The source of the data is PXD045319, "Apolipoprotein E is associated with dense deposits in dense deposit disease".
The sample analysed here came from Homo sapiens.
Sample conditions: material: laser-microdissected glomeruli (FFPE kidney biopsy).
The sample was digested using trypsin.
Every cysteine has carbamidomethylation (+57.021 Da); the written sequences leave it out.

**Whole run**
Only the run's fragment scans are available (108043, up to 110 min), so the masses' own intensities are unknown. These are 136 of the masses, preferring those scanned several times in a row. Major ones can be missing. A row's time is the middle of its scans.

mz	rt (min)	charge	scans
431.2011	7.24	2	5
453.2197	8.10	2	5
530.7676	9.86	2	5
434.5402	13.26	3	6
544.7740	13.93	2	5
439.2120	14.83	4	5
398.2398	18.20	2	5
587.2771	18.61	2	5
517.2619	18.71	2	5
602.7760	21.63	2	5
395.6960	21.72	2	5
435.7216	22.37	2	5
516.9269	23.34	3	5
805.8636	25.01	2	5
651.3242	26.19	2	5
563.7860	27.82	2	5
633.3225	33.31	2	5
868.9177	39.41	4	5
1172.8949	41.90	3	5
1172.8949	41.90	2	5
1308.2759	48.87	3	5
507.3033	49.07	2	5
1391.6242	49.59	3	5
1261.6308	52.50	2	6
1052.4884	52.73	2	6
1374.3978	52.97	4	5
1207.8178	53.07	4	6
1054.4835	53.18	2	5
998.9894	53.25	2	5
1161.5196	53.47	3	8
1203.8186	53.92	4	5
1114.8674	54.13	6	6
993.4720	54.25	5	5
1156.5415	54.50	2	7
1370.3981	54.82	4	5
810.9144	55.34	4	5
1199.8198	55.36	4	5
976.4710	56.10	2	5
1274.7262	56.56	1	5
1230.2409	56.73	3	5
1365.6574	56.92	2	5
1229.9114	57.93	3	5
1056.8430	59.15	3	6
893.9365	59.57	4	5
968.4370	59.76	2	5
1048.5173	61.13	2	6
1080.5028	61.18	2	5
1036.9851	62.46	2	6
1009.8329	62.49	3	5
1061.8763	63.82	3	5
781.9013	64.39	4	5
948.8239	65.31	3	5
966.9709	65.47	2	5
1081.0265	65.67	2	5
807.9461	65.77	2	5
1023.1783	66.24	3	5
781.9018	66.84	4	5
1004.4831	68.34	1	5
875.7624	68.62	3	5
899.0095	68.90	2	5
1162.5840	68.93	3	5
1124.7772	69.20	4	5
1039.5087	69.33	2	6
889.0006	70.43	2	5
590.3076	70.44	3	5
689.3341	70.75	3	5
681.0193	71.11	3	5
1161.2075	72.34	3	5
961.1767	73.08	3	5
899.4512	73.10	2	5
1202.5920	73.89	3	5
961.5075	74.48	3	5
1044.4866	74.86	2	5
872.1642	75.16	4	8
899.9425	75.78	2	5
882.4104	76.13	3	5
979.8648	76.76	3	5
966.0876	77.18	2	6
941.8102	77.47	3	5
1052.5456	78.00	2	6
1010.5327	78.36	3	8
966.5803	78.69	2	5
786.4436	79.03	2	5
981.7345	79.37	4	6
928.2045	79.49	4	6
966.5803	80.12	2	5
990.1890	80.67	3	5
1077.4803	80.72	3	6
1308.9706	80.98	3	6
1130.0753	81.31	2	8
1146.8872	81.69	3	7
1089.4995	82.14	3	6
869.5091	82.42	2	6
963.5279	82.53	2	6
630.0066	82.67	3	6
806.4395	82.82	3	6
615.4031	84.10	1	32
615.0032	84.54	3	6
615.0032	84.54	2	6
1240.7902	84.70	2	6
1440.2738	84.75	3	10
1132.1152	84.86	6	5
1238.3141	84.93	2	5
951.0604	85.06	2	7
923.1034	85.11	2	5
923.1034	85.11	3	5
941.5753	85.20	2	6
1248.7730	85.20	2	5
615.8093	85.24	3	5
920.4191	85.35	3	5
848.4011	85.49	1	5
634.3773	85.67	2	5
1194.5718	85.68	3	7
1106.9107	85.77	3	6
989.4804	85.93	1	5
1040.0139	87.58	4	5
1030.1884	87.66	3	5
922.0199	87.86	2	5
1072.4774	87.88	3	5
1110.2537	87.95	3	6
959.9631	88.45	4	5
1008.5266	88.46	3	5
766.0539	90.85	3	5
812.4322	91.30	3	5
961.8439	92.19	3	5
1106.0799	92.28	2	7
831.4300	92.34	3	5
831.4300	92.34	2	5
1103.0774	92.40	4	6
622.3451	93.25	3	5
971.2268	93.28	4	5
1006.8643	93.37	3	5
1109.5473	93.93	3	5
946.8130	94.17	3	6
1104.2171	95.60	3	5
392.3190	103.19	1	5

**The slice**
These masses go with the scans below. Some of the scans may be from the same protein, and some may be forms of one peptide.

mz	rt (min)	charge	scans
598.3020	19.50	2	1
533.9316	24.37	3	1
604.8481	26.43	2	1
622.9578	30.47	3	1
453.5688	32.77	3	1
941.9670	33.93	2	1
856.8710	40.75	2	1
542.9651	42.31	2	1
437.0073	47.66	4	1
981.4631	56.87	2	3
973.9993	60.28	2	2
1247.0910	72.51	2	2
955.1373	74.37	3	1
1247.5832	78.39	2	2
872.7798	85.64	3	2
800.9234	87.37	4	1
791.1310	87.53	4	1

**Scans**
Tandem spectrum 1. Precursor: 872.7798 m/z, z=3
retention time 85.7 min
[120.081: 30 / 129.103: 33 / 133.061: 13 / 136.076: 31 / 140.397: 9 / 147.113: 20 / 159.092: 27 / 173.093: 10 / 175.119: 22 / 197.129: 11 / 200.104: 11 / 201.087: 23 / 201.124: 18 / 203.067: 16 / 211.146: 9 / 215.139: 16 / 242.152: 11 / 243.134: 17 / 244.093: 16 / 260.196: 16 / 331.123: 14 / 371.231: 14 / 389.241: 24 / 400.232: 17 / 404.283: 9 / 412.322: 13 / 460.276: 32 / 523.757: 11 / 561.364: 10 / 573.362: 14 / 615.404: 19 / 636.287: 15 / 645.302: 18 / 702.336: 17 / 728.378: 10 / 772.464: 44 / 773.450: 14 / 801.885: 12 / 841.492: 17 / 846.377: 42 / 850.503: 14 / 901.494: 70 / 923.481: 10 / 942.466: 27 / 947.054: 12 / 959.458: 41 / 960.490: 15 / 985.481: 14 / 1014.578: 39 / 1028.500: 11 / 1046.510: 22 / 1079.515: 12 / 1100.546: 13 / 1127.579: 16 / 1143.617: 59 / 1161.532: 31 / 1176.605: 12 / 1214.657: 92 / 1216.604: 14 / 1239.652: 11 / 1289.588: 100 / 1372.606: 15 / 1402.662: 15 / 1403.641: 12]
Assignments:
ion	m/z
y1-18	129.10
y1	147.11
int. AE-28	173.09
int. AQ	200.10
int. AE	201.09
int. LS	201.12
int. DS	203.07
int. LE-28	215.14
int. QI	242.15
int. LE	243.13
int. DQ	244.09
y2	260.20
b3	371.23
y3	389.24
y4	460.28
b10^2+	523.76
y5	573.36
b12-18^2+	636.29
b12^2+	645.30
y7	772.46
b15^2+	801.89
b8	846.38
y8	901.49
b9	959.46
y9	1014.58
b10-18	1028.50
b10	1046.51
y10	1143.62
b11	1161.53
y11	1214.66
b12	1289.59
b13	1402.66
Candidates, best first:
#1 KLEGDSTDLSDQIAELQ[Deamidated]AQIAELK, good, 85%
#2 KLEGDSTDLSDQIAELQAQ[Deamidated]IAELK, speculative, 15%
Same sequence; the site is what is uncertain.
From: Myosin-9 (MYH9, P35579)

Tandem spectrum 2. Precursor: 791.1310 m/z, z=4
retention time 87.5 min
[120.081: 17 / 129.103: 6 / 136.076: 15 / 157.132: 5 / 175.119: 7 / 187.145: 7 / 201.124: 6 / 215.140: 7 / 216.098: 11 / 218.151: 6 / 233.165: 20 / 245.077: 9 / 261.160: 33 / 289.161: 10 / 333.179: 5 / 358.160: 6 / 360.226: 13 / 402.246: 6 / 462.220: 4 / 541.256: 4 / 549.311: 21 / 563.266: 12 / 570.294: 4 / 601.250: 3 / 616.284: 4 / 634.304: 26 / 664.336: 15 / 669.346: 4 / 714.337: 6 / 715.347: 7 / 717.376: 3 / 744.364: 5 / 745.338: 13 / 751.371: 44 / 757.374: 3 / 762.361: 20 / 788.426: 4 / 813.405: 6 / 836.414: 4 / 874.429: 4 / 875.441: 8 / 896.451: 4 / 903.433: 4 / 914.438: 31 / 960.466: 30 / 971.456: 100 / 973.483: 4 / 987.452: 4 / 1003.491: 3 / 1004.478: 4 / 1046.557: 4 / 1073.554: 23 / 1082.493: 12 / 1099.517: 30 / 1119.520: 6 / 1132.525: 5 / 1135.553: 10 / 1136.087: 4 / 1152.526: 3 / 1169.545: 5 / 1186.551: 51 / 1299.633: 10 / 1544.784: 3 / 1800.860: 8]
Assignments:
ion	m/z
y1-18	129.10
a2	157.13
y2-17	201.12
y2	218.15
y3	333.18
int. VEE	358.16
y4	462.22
y5	563.27
b5	570.29
y6-18	616.28
y6	634.30
b6	669.35
b12^2+	715.35
y7-18	744.36
y7-17	745.34
y7	762.36
b14^2+	836.41
y8	875.44
y9-17	987.45
y9	1004.48
y10	1119.52
b15	1800.86
Candidates, best first:
#1 ALEQQVEEMK[Methyl]TQLEELEDELQATEDAK, tentative, 55%
#2 ALEQQVE[Methyl]EMKTQLEELEDELQATEDAK, speculative, 15%
#3 ALEQQVEE[Methyl]MKTQLEELEDELQATEDAK, speculative, 15%
Same sequence; the site is what is uncertain.
From: Myosin-9 (MYH9, P35579)

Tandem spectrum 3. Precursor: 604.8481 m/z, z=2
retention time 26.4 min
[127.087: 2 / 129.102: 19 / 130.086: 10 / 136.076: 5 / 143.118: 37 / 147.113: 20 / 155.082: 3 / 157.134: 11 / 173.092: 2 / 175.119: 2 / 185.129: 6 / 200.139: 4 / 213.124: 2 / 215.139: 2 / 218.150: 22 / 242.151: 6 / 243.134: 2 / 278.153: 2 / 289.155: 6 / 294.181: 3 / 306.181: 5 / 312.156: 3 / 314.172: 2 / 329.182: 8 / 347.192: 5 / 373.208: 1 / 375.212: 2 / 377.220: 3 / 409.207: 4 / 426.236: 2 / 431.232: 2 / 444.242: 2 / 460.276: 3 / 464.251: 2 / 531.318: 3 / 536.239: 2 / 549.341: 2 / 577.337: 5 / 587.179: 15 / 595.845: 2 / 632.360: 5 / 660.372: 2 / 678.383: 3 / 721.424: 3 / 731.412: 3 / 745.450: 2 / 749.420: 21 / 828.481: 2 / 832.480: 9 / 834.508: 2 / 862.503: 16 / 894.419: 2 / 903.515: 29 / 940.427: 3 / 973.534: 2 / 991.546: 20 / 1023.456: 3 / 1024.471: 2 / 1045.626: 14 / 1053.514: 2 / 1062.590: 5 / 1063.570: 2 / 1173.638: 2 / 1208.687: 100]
Assignments:
ion	m/z
y1-18	129.10
y1-17	130.09
Imm-Y	136.08
y1	147.11
int. TA-18	155.08
int. AL-28	157.13
int. TA	173.09
int. AL	185.13
y2-18	200.14
int. IT	215.14
y2	218.15
int. LE	243.13
b2-17	289.16
b2	306.18
int. ALE	314.17
y3-18	329.18
y3	347.19
int. ASIT	373.21
b7^2+	375.21
b3	377.22
y4	460.28
b4	464.25
y5	531.32
a5	549.34
b5	577.34
parent-18^2+	595.85
y6	632.36
b6-18	660.37
b6	678.38
a7	721.42
b7-18	731.41
y7	745.45
b7	749.42
y8	832.48
a8	834.51
b8	862.50
y9	903.52
b9-18	973.53
b9	991.55
y10	1045.63
b10	1062.59
parent	1208.69
Candidates, best first:
#1 YK[Methyl]ASITALEAK, good, 90%
From: Myosin-9 (MYH9, P35579)

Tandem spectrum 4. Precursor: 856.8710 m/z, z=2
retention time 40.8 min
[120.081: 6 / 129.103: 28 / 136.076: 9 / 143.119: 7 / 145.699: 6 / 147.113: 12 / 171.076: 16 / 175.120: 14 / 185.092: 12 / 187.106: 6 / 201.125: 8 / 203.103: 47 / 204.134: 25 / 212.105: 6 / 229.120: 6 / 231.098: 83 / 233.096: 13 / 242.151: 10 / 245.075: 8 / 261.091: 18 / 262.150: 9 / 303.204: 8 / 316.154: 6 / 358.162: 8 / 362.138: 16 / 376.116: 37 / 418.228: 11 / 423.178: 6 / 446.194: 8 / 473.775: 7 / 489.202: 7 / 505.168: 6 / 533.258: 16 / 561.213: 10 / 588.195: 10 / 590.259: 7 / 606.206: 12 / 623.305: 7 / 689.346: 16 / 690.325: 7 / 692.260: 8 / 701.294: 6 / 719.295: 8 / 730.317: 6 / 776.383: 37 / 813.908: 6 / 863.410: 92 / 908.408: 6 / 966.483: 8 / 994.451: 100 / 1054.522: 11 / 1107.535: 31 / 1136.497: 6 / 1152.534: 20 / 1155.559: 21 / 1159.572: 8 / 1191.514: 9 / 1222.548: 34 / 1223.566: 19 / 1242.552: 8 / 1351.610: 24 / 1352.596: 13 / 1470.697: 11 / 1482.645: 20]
Assignments:
ion	m/z
y1-18	129.10
y1	147.11
y2-17	187.11
int. DL-28	201.13
a2	203.10
y2	204.13
int. DL	229.12
b2	231.10
int. EM-28	233.10
int. ED	245.08
int. EM	261.09
y3	303.20
int. EDL	358.16
b3	362.14
int. MED	376.12
y4	418.23
int. MEDL	489.20
y5	533.26
b5-18	588.20
b5	606.21
y6	689.35
b6	719.30
y7	776.38
y8	863.41
y9	994.45
y10	1107.54
y12	1351.61
y13	1482.65
Candidates, best first:
#1 TEMEDLMSSK[Formyl]DDVGK, good, 90%
From: Myosin-9 (MYH9, P35579)

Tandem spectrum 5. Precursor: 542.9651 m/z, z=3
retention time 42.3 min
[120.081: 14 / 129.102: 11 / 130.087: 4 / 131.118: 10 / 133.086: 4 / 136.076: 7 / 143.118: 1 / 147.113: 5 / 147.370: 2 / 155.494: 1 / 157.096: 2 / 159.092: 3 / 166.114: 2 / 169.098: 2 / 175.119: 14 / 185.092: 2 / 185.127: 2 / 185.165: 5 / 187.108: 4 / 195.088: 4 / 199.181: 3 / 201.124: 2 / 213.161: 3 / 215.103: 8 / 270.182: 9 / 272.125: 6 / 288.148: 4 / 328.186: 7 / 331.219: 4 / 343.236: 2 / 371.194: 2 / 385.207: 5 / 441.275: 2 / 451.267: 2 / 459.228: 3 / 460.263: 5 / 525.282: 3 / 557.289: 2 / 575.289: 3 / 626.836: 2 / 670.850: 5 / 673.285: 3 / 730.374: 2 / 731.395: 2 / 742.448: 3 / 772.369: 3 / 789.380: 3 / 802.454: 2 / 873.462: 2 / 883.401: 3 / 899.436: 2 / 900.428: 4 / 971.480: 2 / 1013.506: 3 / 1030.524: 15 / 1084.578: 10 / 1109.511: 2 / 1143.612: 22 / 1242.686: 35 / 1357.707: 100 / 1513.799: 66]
Assignments:
ion	m/z
y2^2+	166.11
y1	175.12
int. VL-28	185.17
int. DV-28	187.11
int. VL	213.16
int. DV	215.10
b2	270.18
int. K[Formyl]D	272.13
y4^2+	288.15
int. DVL	328.19
y2	331.22
int. K[Formyl]DV	371.19
b3	385.21
y7^2+	459.23
y3	460.26
y4	575.29
y11-17^2+	670.85
y5-17	673.29
y6-17	772.37
y6	789.38
y7-18	899.44
y7-17	900.43
y8-17	1013.51
y8	1030.52
y9	1143.61
y10	1242.69
y11	1357.71
y12	1513.80
Candidates, best first:
#1 LK[Formyl]DVLLQVDDERR, good, 85%
From: Myosin-9 (MYH9, P35579)

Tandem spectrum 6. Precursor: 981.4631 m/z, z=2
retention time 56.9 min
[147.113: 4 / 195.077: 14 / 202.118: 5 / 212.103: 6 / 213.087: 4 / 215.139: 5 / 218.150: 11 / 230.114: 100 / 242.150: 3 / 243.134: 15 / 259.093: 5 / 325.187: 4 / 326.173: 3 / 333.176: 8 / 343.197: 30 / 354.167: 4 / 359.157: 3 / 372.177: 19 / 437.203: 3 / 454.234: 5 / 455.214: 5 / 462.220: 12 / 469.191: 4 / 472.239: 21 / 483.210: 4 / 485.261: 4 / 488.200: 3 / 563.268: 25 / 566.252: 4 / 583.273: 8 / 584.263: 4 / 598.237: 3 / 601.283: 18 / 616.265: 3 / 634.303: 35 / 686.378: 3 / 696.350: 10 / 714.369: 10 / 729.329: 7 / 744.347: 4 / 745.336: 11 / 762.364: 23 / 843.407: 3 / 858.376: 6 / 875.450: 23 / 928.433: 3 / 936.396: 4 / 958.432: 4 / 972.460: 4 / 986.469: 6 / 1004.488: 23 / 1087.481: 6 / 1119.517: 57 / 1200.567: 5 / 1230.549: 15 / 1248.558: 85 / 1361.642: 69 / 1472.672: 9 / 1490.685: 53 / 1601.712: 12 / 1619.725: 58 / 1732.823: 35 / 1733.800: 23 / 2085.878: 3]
Assignments:
ion	m/z
y1	147.11
a2	202.12
b2-18	212.10
b2-17	213.09
int. LE-28	215.14
y2	218.15
b2	230.11
int. QL	242.15
int. LE	243.13
int. EE	259.09
b3-18	325.19
b3-17	326.17
y3	333.18
b3	343.20
int. LEE-18	354.17
int. LEE	372.18
b4-18	454.23
b4-17	455.21
y4	462.22
b4	472.24
int. LEEL	485.26
y5	563.27
b5-18	583.27
b5-17	584.26
b5	601.28
y11-17^2+	616.27
y6	634.30
b6-18	696.35
b6	714.37
y7-18	744.35
y7-17	745.34
y7	762.36
b7	843.41
y8	875.45
b8	958.43
parent-18^2+	972.46
y9-18	986.47
y9	1004.49
b9	1087.48
y10	1119.52
b10	1200.57
y11-18	1230.55
y11	1248.56
y12	1361.64
y13-18	1472.67
y13	1490.69
y14-18	1601.71
y14	1619.73
y15	1732.82
Candidates, best first:
#1 TQLEELEDELQATEDAK, firm, 99%
From: Myosin-9 (MYH9, P35579) (or a close relative)

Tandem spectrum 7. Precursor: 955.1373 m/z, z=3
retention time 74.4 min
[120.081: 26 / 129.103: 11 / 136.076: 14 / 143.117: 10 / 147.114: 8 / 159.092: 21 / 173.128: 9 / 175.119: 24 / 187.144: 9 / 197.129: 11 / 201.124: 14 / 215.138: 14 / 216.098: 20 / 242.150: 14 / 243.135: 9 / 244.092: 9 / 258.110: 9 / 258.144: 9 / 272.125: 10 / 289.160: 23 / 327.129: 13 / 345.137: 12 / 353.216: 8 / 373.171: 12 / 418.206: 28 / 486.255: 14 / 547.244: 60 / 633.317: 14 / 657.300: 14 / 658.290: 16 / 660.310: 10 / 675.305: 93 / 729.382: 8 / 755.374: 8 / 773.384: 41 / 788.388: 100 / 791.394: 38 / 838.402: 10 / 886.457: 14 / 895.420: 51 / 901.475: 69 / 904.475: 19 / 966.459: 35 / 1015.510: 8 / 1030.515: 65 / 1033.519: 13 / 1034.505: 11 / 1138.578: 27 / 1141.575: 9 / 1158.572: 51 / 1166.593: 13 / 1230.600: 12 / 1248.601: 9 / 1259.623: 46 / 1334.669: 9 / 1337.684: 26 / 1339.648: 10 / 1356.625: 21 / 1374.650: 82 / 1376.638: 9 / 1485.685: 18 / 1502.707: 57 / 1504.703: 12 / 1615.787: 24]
Assignments:
ion	m/z
Imm-F	120.08
y1	175.12
a2	187.14
b2-18	197.13
b2	215.14
int. SQ	216.10
int. QL	242.15
int. LE	243.14
int. QD	244.09
int. QE	258.11
int. TK[Formyl]	258.14
int. K[Formyl]D	272.13
y2	289.16
int. ESQ-18	327.13
int. ESQ	345.14
b3-18	353.22
int. TK[Formyl]D	373.17
y3	418.21
b4	486.26
y4	547.24
b5	633.32
y5-18	657.30
y5	675.31
b7-18	773.38
y6	788.39
b7	791.39
b8-18	886.46
y7	901.48
b8	904.48
b9-18	1015.51
y8	1030.52
b9	1033.52
y9	1158.57
b11-18	1230.60
b11	1248.60
y10	1259.62
y11-18	1356.63
y11	1374.65
y12-17	1485.69
y12	1502.71
y13	1615.79
Candidates, best first:
#1 LTK[Formyl]DFSALESQLQDTQELLQEENR, good, 90%
From: Myosin-9 (MYH9, P35579)

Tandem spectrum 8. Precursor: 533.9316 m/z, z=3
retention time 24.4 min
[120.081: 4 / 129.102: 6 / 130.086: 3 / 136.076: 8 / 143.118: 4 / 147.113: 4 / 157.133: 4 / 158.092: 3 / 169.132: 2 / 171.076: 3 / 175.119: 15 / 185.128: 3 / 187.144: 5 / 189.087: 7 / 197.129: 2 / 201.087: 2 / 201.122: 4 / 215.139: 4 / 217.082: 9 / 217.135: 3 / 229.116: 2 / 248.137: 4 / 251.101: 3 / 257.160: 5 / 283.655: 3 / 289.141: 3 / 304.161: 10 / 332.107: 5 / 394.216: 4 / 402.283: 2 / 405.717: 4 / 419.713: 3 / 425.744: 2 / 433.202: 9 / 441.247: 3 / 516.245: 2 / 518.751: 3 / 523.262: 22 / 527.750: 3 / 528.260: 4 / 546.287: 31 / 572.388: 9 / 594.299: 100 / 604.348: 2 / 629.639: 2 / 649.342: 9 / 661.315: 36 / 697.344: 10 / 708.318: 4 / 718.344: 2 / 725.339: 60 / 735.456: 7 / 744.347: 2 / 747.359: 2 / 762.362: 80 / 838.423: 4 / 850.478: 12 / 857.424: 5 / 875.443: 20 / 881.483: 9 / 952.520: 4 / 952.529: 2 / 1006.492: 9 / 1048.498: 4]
Assignments:
ion	m/z
b2-18^2+	120.08
y1-17	158.09
y1	175.12
int. IT-28	187.14
int. TD-28	189.09
int. IT-18	197.13
int. EA	201.09
int. DL-28	201.12
int. IT	215.14
int. TD	217.08
int. DL	229.12
b2	257.16
b5-17^2+	289.14
y2	304.16
b3	394.22
b7^2+	419.71
y3	433.20
b9-18^2+	518.75
b4	523.26
b9^2+	527.75
parent-17^3+	528.26
y4	546.29
b5	594.30
y5	661.32
a6	697.34
b6-17	708.32
b6	725.34
y6-18	744.35
y6	762.36
b7	838.42
y7	875.44
y8	1006.49
Candidates, best first:
#1 NK[Methyl]HEAMITDLEER, good, 85%
From: Myosin-9 (MYH9, P35579)

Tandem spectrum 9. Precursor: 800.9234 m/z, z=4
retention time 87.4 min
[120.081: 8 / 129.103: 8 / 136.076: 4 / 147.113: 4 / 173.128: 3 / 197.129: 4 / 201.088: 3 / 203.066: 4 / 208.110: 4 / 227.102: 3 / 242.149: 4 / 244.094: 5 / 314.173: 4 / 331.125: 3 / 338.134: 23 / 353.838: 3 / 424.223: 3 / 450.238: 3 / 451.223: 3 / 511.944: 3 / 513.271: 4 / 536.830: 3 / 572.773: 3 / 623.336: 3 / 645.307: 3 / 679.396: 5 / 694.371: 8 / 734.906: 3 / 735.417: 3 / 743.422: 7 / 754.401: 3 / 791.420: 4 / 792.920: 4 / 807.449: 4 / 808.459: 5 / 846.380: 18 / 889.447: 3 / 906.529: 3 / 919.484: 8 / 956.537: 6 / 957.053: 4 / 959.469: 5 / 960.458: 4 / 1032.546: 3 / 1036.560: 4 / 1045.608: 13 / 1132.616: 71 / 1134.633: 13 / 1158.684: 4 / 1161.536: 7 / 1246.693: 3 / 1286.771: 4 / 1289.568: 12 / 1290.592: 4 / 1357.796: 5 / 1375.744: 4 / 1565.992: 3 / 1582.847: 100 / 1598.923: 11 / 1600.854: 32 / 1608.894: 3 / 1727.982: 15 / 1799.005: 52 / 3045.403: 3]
Assignments:
ion	m/z
y1-18	129.10
y1	147.11
int. IAE	314.17
int. SDQ	331.13
b12^2+	645.31
y12^2+	679.40
y13-17^2+	734.91
y13^2+	743.42
b8	846.38
y17^2+	956.54
b9	959.47
y9	1045.61
y10	1158.68
b11	1161.54
y11	1286.77
b12	1289.57
y12	1357.80
y14	1598.92
y15	1727.98
y16	1799.01
Candidates, best first:
#1 KLEGDSTDLSDQIAELQAQIAELK[Methyl]MQLAK, speculative, 30%
#2 KLEGDSTDLSDQIAELQAQIAE[Methyl]LKMQLAK, speculative, 10%
Same sequence; the site is what is uncertain.
From: Myosin-9 (MYH9, P35579), if the peptide is right

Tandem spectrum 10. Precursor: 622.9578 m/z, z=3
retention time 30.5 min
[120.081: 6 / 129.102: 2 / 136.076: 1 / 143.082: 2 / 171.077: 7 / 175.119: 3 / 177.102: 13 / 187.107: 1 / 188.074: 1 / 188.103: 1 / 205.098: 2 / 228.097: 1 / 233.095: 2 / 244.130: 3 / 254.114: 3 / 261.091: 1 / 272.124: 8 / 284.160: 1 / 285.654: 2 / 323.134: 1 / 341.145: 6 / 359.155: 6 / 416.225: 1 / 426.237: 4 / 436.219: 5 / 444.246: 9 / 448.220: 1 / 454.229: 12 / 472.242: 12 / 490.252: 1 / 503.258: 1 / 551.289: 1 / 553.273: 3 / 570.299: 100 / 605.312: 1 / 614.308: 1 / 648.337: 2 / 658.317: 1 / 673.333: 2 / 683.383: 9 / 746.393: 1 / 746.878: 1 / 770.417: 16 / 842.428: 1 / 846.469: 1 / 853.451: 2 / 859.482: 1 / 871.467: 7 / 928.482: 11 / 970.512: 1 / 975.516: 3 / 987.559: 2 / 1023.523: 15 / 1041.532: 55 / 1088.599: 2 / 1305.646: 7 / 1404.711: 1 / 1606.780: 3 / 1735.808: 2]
Assignments:
ion	m/z
y1	175.12
a2	233.10
b2	261.09
y7	846.47
y8	975.52
y9	1088.60
y11	1305.65
y12	1404.71
y14	1606.78
y15	1735.81
Candidates, best first:
#1 MEDSVGCLETAEEVK[Methyl]R, speculative, 25%
#2 MEDSVGCLETAE[Methyl]EVKR, speculative, 5%
#3 MEDSVGCLETAEE[Methyl]VKR, speculative, 5%
Same sequence; the site is what is uncertain.
From: Myosin-9 (MYH9, P35579), if the peptide is right

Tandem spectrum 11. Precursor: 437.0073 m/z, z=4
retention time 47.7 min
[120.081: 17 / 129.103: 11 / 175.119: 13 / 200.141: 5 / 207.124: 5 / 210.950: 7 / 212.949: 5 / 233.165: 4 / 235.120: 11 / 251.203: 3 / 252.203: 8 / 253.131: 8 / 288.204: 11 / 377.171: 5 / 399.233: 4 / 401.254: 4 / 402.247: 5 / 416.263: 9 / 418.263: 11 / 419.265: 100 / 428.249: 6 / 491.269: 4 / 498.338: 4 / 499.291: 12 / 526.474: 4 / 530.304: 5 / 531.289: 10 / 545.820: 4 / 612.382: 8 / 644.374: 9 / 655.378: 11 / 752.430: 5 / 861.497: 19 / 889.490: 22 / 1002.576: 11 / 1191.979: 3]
Assignments:
ion	m/z
b3-18^2+	120.08
y1	175.12
b2	200.14
y2	288.20
y3-17	399.23
y3	416.26
y4	531.29
y9^2+	545.82
y5	644.37
b6	655.38
b7	752.43
a8	861.50
b8	889.49
b9	1002.58
Candidates, best first:
#1 KAGK[Acetyl]LDPHLVLDQLR, fair, 80%
From: Myosin-9 (MYH9, P35579), if the peptide is right

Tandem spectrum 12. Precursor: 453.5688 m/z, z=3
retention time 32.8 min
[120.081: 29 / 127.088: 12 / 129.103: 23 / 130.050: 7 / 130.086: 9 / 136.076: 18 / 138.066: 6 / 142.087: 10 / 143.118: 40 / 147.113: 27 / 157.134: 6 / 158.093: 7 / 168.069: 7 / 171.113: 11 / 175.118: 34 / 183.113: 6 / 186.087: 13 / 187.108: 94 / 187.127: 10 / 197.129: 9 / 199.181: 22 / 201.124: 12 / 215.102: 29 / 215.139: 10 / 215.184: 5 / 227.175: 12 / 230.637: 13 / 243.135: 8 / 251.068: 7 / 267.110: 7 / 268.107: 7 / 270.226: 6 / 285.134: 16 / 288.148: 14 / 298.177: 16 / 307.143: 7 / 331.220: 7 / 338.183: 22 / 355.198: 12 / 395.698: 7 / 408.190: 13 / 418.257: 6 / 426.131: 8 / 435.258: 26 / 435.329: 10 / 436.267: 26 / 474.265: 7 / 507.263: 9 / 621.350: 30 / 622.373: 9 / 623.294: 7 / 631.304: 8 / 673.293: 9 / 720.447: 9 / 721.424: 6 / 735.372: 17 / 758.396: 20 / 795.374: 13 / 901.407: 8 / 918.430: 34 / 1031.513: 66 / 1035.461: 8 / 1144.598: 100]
Relative to scan 5, the neutral mass is about 268.19 Da lighter. Shared peaks include scan 5's y1, y2 and y4^2+.
Assignments:
ion	m/z
y1-17	158.09
y1	175.12
a2	187.11
b2	215.10
y3^2+	230.64
y4^2+	288.15
y2	331.22
y5-17	673.29
y7-17	901.41
y7	918.43
y8	1031.51
y9	1144.60
Candidates, best first:
#1 DVLLQ[Deamidated]VDDERR, good, 95%
From: Myosin-9 (MYH9, P35579)

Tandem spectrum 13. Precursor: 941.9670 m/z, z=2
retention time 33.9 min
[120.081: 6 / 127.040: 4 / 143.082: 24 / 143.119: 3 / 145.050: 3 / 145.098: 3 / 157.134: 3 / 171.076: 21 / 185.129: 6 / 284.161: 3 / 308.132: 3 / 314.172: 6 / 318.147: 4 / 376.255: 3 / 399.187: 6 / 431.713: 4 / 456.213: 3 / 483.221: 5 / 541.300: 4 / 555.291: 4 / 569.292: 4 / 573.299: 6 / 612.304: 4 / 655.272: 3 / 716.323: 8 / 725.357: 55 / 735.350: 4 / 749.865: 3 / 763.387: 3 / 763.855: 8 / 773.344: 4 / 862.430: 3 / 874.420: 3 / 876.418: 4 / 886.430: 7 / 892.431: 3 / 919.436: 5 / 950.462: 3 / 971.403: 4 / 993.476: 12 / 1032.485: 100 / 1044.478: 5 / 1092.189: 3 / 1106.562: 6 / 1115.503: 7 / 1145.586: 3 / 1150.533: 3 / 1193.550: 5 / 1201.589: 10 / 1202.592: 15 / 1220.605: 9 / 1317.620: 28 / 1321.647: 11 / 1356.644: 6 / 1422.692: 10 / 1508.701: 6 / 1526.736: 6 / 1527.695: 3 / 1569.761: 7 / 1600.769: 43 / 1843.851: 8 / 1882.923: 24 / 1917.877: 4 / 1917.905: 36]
Assignments:
ion	m/z
Imm-F	120.08
a2	157.13
b2	185.13
b3	314.17
y3	376.26
y6	763.39
y7-18	874.42
y15-18^2+	876.42
y7	892.43
y8	993.48
y9	1106.56
y10-18	1202.59
y10	1220.61
y11	1321.65
y12	1422.69
y13	1569.76
parent	1882.92
Candidates, best first:
#1 IAEFTTNLTEEEEK[Methyl]SK, tentative, 50%
#2 IAEFTTNLTEEEEKSK[Methyl], speculative, 35%
Same sequence; the site is what is uncertain.
From: Myosin-9 (MYH9, P35579)

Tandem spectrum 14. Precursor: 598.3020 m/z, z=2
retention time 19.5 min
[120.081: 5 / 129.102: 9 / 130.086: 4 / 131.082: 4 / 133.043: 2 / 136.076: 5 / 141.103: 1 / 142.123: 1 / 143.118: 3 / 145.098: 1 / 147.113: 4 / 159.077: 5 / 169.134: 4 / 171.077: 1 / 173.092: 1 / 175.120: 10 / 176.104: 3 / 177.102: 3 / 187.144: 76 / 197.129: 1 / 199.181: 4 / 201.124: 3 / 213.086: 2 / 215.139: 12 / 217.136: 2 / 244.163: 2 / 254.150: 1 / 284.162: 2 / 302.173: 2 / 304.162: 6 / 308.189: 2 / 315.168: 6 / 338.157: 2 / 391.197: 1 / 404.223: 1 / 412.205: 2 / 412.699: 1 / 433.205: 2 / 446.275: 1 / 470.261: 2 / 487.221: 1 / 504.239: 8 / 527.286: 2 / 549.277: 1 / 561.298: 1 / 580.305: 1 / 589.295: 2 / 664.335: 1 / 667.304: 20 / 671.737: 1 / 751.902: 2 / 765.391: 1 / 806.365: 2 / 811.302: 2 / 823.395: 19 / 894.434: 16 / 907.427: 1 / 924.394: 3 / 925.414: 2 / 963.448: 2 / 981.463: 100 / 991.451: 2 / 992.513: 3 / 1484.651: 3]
Assignments:
ion	m/z
int. SA-28	131.08
Imm-Y	136.08
int. SA	159.08
y1	175.12
a2	187.14
b2-18	197.13
int. IS	201.12
b2	215.14
b3-18	284.16
b3	302.17
y2	304.16
int. SAK[Formyl]	315.17
int. AK[Formyl]Y	391.20
y6^2+	412.21
y3	433.21
y4-17	487.22
y4	504.24
parent-18^2+	589.30
y5	667.30
y6-17	806.37
y6	823.40
y7	894.43
y8-18	963.45
y8	981.46
Candidates, best first:
#1 TISAK[Formyl]YAEER, good, 90%
From: Myosin-9 (MYH9, P35579)

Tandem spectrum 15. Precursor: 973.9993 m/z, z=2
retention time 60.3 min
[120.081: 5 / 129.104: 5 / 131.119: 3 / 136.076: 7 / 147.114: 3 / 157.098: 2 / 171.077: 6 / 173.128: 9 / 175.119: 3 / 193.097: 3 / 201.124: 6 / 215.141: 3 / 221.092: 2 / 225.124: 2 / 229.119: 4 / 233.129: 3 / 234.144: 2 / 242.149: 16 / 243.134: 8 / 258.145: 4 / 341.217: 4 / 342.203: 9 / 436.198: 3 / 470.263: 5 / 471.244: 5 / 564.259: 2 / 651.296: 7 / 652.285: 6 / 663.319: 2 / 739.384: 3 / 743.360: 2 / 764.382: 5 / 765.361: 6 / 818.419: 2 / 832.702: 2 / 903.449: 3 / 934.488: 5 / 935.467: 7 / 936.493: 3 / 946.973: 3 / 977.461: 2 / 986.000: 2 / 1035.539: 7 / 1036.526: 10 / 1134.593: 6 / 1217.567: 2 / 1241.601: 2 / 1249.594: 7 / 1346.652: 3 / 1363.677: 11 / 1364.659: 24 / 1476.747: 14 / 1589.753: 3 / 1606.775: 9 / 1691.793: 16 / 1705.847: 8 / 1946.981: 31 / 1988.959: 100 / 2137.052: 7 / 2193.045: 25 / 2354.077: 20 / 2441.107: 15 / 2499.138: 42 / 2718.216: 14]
Assignments:
ion	m/z
y1-18	129.10
y1	147.11
b2-17	225.12
y2	234.14
b2	242.15
int. VTG	258.15
b3	341.22
int. VEL	342.20
y4	436.20
b4	470.26
y5	564.26
y6	651.30
y14^2+	739.38
y7	764.38
y9	934.49
y10	1035.54
y11	1134.59
y13-18	1346.65
y13	1364.66
y15-17	1589.75
y15	1606.78
y16	1705.85
parent	1946.98
Candidates, best first:
#1 LQVELDN[Deamidated]VTGLLSQSDSK, good, 85%
From: Myosin-9 (MYH9, P35579)

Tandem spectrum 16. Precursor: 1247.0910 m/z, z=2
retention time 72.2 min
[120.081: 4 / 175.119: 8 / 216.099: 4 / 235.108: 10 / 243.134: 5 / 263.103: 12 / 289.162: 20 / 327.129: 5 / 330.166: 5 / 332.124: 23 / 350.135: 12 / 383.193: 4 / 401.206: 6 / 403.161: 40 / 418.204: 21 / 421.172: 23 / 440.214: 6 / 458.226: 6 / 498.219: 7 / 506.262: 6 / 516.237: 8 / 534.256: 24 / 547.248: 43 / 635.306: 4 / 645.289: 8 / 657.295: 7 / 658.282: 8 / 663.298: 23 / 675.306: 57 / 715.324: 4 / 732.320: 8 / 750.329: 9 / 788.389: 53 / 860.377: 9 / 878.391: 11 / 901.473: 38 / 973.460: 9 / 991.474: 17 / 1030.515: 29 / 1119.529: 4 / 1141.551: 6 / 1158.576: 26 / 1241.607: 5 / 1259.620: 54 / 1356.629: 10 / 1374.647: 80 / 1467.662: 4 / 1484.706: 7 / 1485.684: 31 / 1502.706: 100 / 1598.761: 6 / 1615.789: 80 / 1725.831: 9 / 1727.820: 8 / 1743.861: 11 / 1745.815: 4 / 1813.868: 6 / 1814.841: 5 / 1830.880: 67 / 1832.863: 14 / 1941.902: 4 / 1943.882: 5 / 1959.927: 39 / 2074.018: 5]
Relative to scan 7, the neutral mass is about 370.22 Da lighter. The peaks in common include that scan's y6, y7, y8, y9, y10, y11, y12 and y13. Shifted by that mass: scan 7's b7 to 421.17 (b4 here), b8 to 534.26 (b5 here), b9 to 663.30 (b6 here), b11 to 878.39 (b8 here).
Assignments:
ion	m/z
Imm-F	120.08
y1	175.12
int. SQ	216.10
a2	235.11
int. LE	243.13
b2	263.10
y2	289.16
int. LES	330.17
b3-18	332.12
b3	350.14
b4-18	403.16
y3	418.20
b4	421.17
int. LESQ	458.23
a5	506.26
b5	534.26
y4	547.25
a6	635.31
b6-18	645.29
y5-18	657.30
y5-17	658.28
b6	663.30
y5	675.31
b7-18	732.32
b7	750.33
y6	788.39
b8-18	860.38
b8	878.39
y7	901.47
b9-18	973.46
b9	991.47
y8	1030.52
b10	1119.53
y9-17	1141.55
y9	1158.58
y10-18	1241.61
y10	1259.62
y11-18	1356.63
y11	1374.65
y12-18	1484.71
y12-17	1485.68
y12	1502.71
y13-17	1598.76
y13	1615.79
y14-18	1725.83
y14	1743.86
y15-17	1813.87
y15	1830.88
y16-18	1941.90
y16	1959.93
Candidates, best first:
#1 DFSALESQLQDTQELLQEENR, firm, 99%
From: Myosin-9 (MYH9, P35579)

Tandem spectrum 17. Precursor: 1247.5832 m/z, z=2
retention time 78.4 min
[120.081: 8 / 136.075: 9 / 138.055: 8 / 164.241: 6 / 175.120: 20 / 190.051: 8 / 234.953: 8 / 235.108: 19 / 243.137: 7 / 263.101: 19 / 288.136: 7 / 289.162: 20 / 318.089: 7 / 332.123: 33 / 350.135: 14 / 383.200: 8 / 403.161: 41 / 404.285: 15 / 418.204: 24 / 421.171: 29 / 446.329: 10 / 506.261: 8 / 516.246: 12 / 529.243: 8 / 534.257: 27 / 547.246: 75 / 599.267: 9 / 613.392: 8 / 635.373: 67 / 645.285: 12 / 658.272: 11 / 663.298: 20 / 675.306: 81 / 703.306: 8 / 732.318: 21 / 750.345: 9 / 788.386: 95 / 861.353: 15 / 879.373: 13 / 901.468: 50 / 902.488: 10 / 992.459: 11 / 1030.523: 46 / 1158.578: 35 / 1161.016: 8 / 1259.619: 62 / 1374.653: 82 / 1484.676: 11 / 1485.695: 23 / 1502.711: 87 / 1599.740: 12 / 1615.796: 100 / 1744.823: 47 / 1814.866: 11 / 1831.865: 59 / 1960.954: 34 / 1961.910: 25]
Compared with scan 16, this peptide measures about 0.98 Da heavier. Shared peaks include that scan's y6, y7, y8, y9, y10, y11, y12 and y13. Shifted by that mass: that scan's b8 to 879.37, b9 to 992.46, y14 to 1744.82, y15 to 1831.87.
Assignments:
ion	m/z
Imm-F	120.08
y1	175.12
a2	235.11
b2	263.10
y2	289.16
b3-18	332.12
b3	350.14
b4-18	403.16
y3	418.20
b4	421.17
a5	506.26
b5-18	516.25
y4-18	529.24
b5	534.26
y4	547.25
b6-18	645.29
y5-17	658.27
b6	663.30
y5	675.31
b7-18	732.32
y6	788.39
b8-18	861.35
b8	879.37
y7	901.47
b9	992.46
y8	1030.52
y9	1158.58
y10	1259.62
y11	1374.65
y12-18	1484.68
y12-17	1485.70
y12	1502.71
y13	1615.80
y14	1744.82
y15-17	1814.87
y15	1831.87
Candidates, best first:
#1 DFSALESQ[Deamidated]LQDTQELLQEENR, firm, 99%
From: Myosin-9 (MYH9, P35579)

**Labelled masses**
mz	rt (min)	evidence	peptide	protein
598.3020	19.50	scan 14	TISAK[Formyl]YAEER	MYH9
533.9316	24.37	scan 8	NK[Methyl]HEAMITDLEER	MYH9
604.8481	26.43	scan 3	YK[Methyl]ASITALEAK	MYH9
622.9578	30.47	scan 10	MEDSVGCLETAEEVK[Methyl]R (only a guess)	MYH9, if the peptide is right
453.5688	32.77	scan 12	DVLLQ[Deamidated]VDDERR	MYH9
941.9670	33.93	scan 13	IAEFTTNLTEEEEK[Methyl]SK (site uncertain)	MYH9
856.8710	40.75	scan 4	TEMEDLMSSK[Formyl]DDVGK	MYH9
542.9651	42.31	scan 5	LK[Formyl]DVLLQVDDERR	MYH9
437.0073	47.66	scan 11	KAGK[Acetyl]LDPHLVLDQLR (uncertain)	MYH9, if the peptide is right
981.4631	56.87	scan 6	TQLEELEDELQATEDAK	MYH9 (or a close relative)
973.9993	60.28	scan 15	LQVELDN[Deamidated]VTGLLSQSDSK	MYH9
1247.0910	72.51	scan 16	DFSALESQLQDTQELLQEENR	MYH9
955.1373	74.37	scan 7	LTK[Formyl]DFSALESQLQDTQELLQEENR	MYH9
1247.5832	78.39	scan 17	DFSALESQ[Deamidated]LQDTQELLQEENR	MYH9
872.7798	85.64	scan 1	KLEGDSTDLSDQIAELQ[Deamidated]AQIAELK (site uncertain)	MYH9
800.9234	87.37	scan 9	KLEGDSTDLSDQIAELQAQIAELK[Methyl]MQLAK (only a guess)	MYH9, if the peptide is right
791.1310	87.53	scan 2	ALEQQVEEMK[Methyl]TQLEELEDELQATEDAK (site uncertain)	MYH9

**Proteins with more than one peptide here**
- Scans 1, 2, 3, 4, 5, 6, 7, 8, 12, 13, 14, 15, 16 and 17: 13 peptides of Myosin-9 (MYH9, P35579). These scans cover residues 1001-1016, 1023-1035, 1052-1075, 1278-1295, 1299-1322, 1455-1464, 1504-1518, 1529-1555, 1805-1815 and 1844-1856 of its 1960 residues. 1 of the peptides could also come from a close relative. Scans 9, 10 and 11 may belong here too.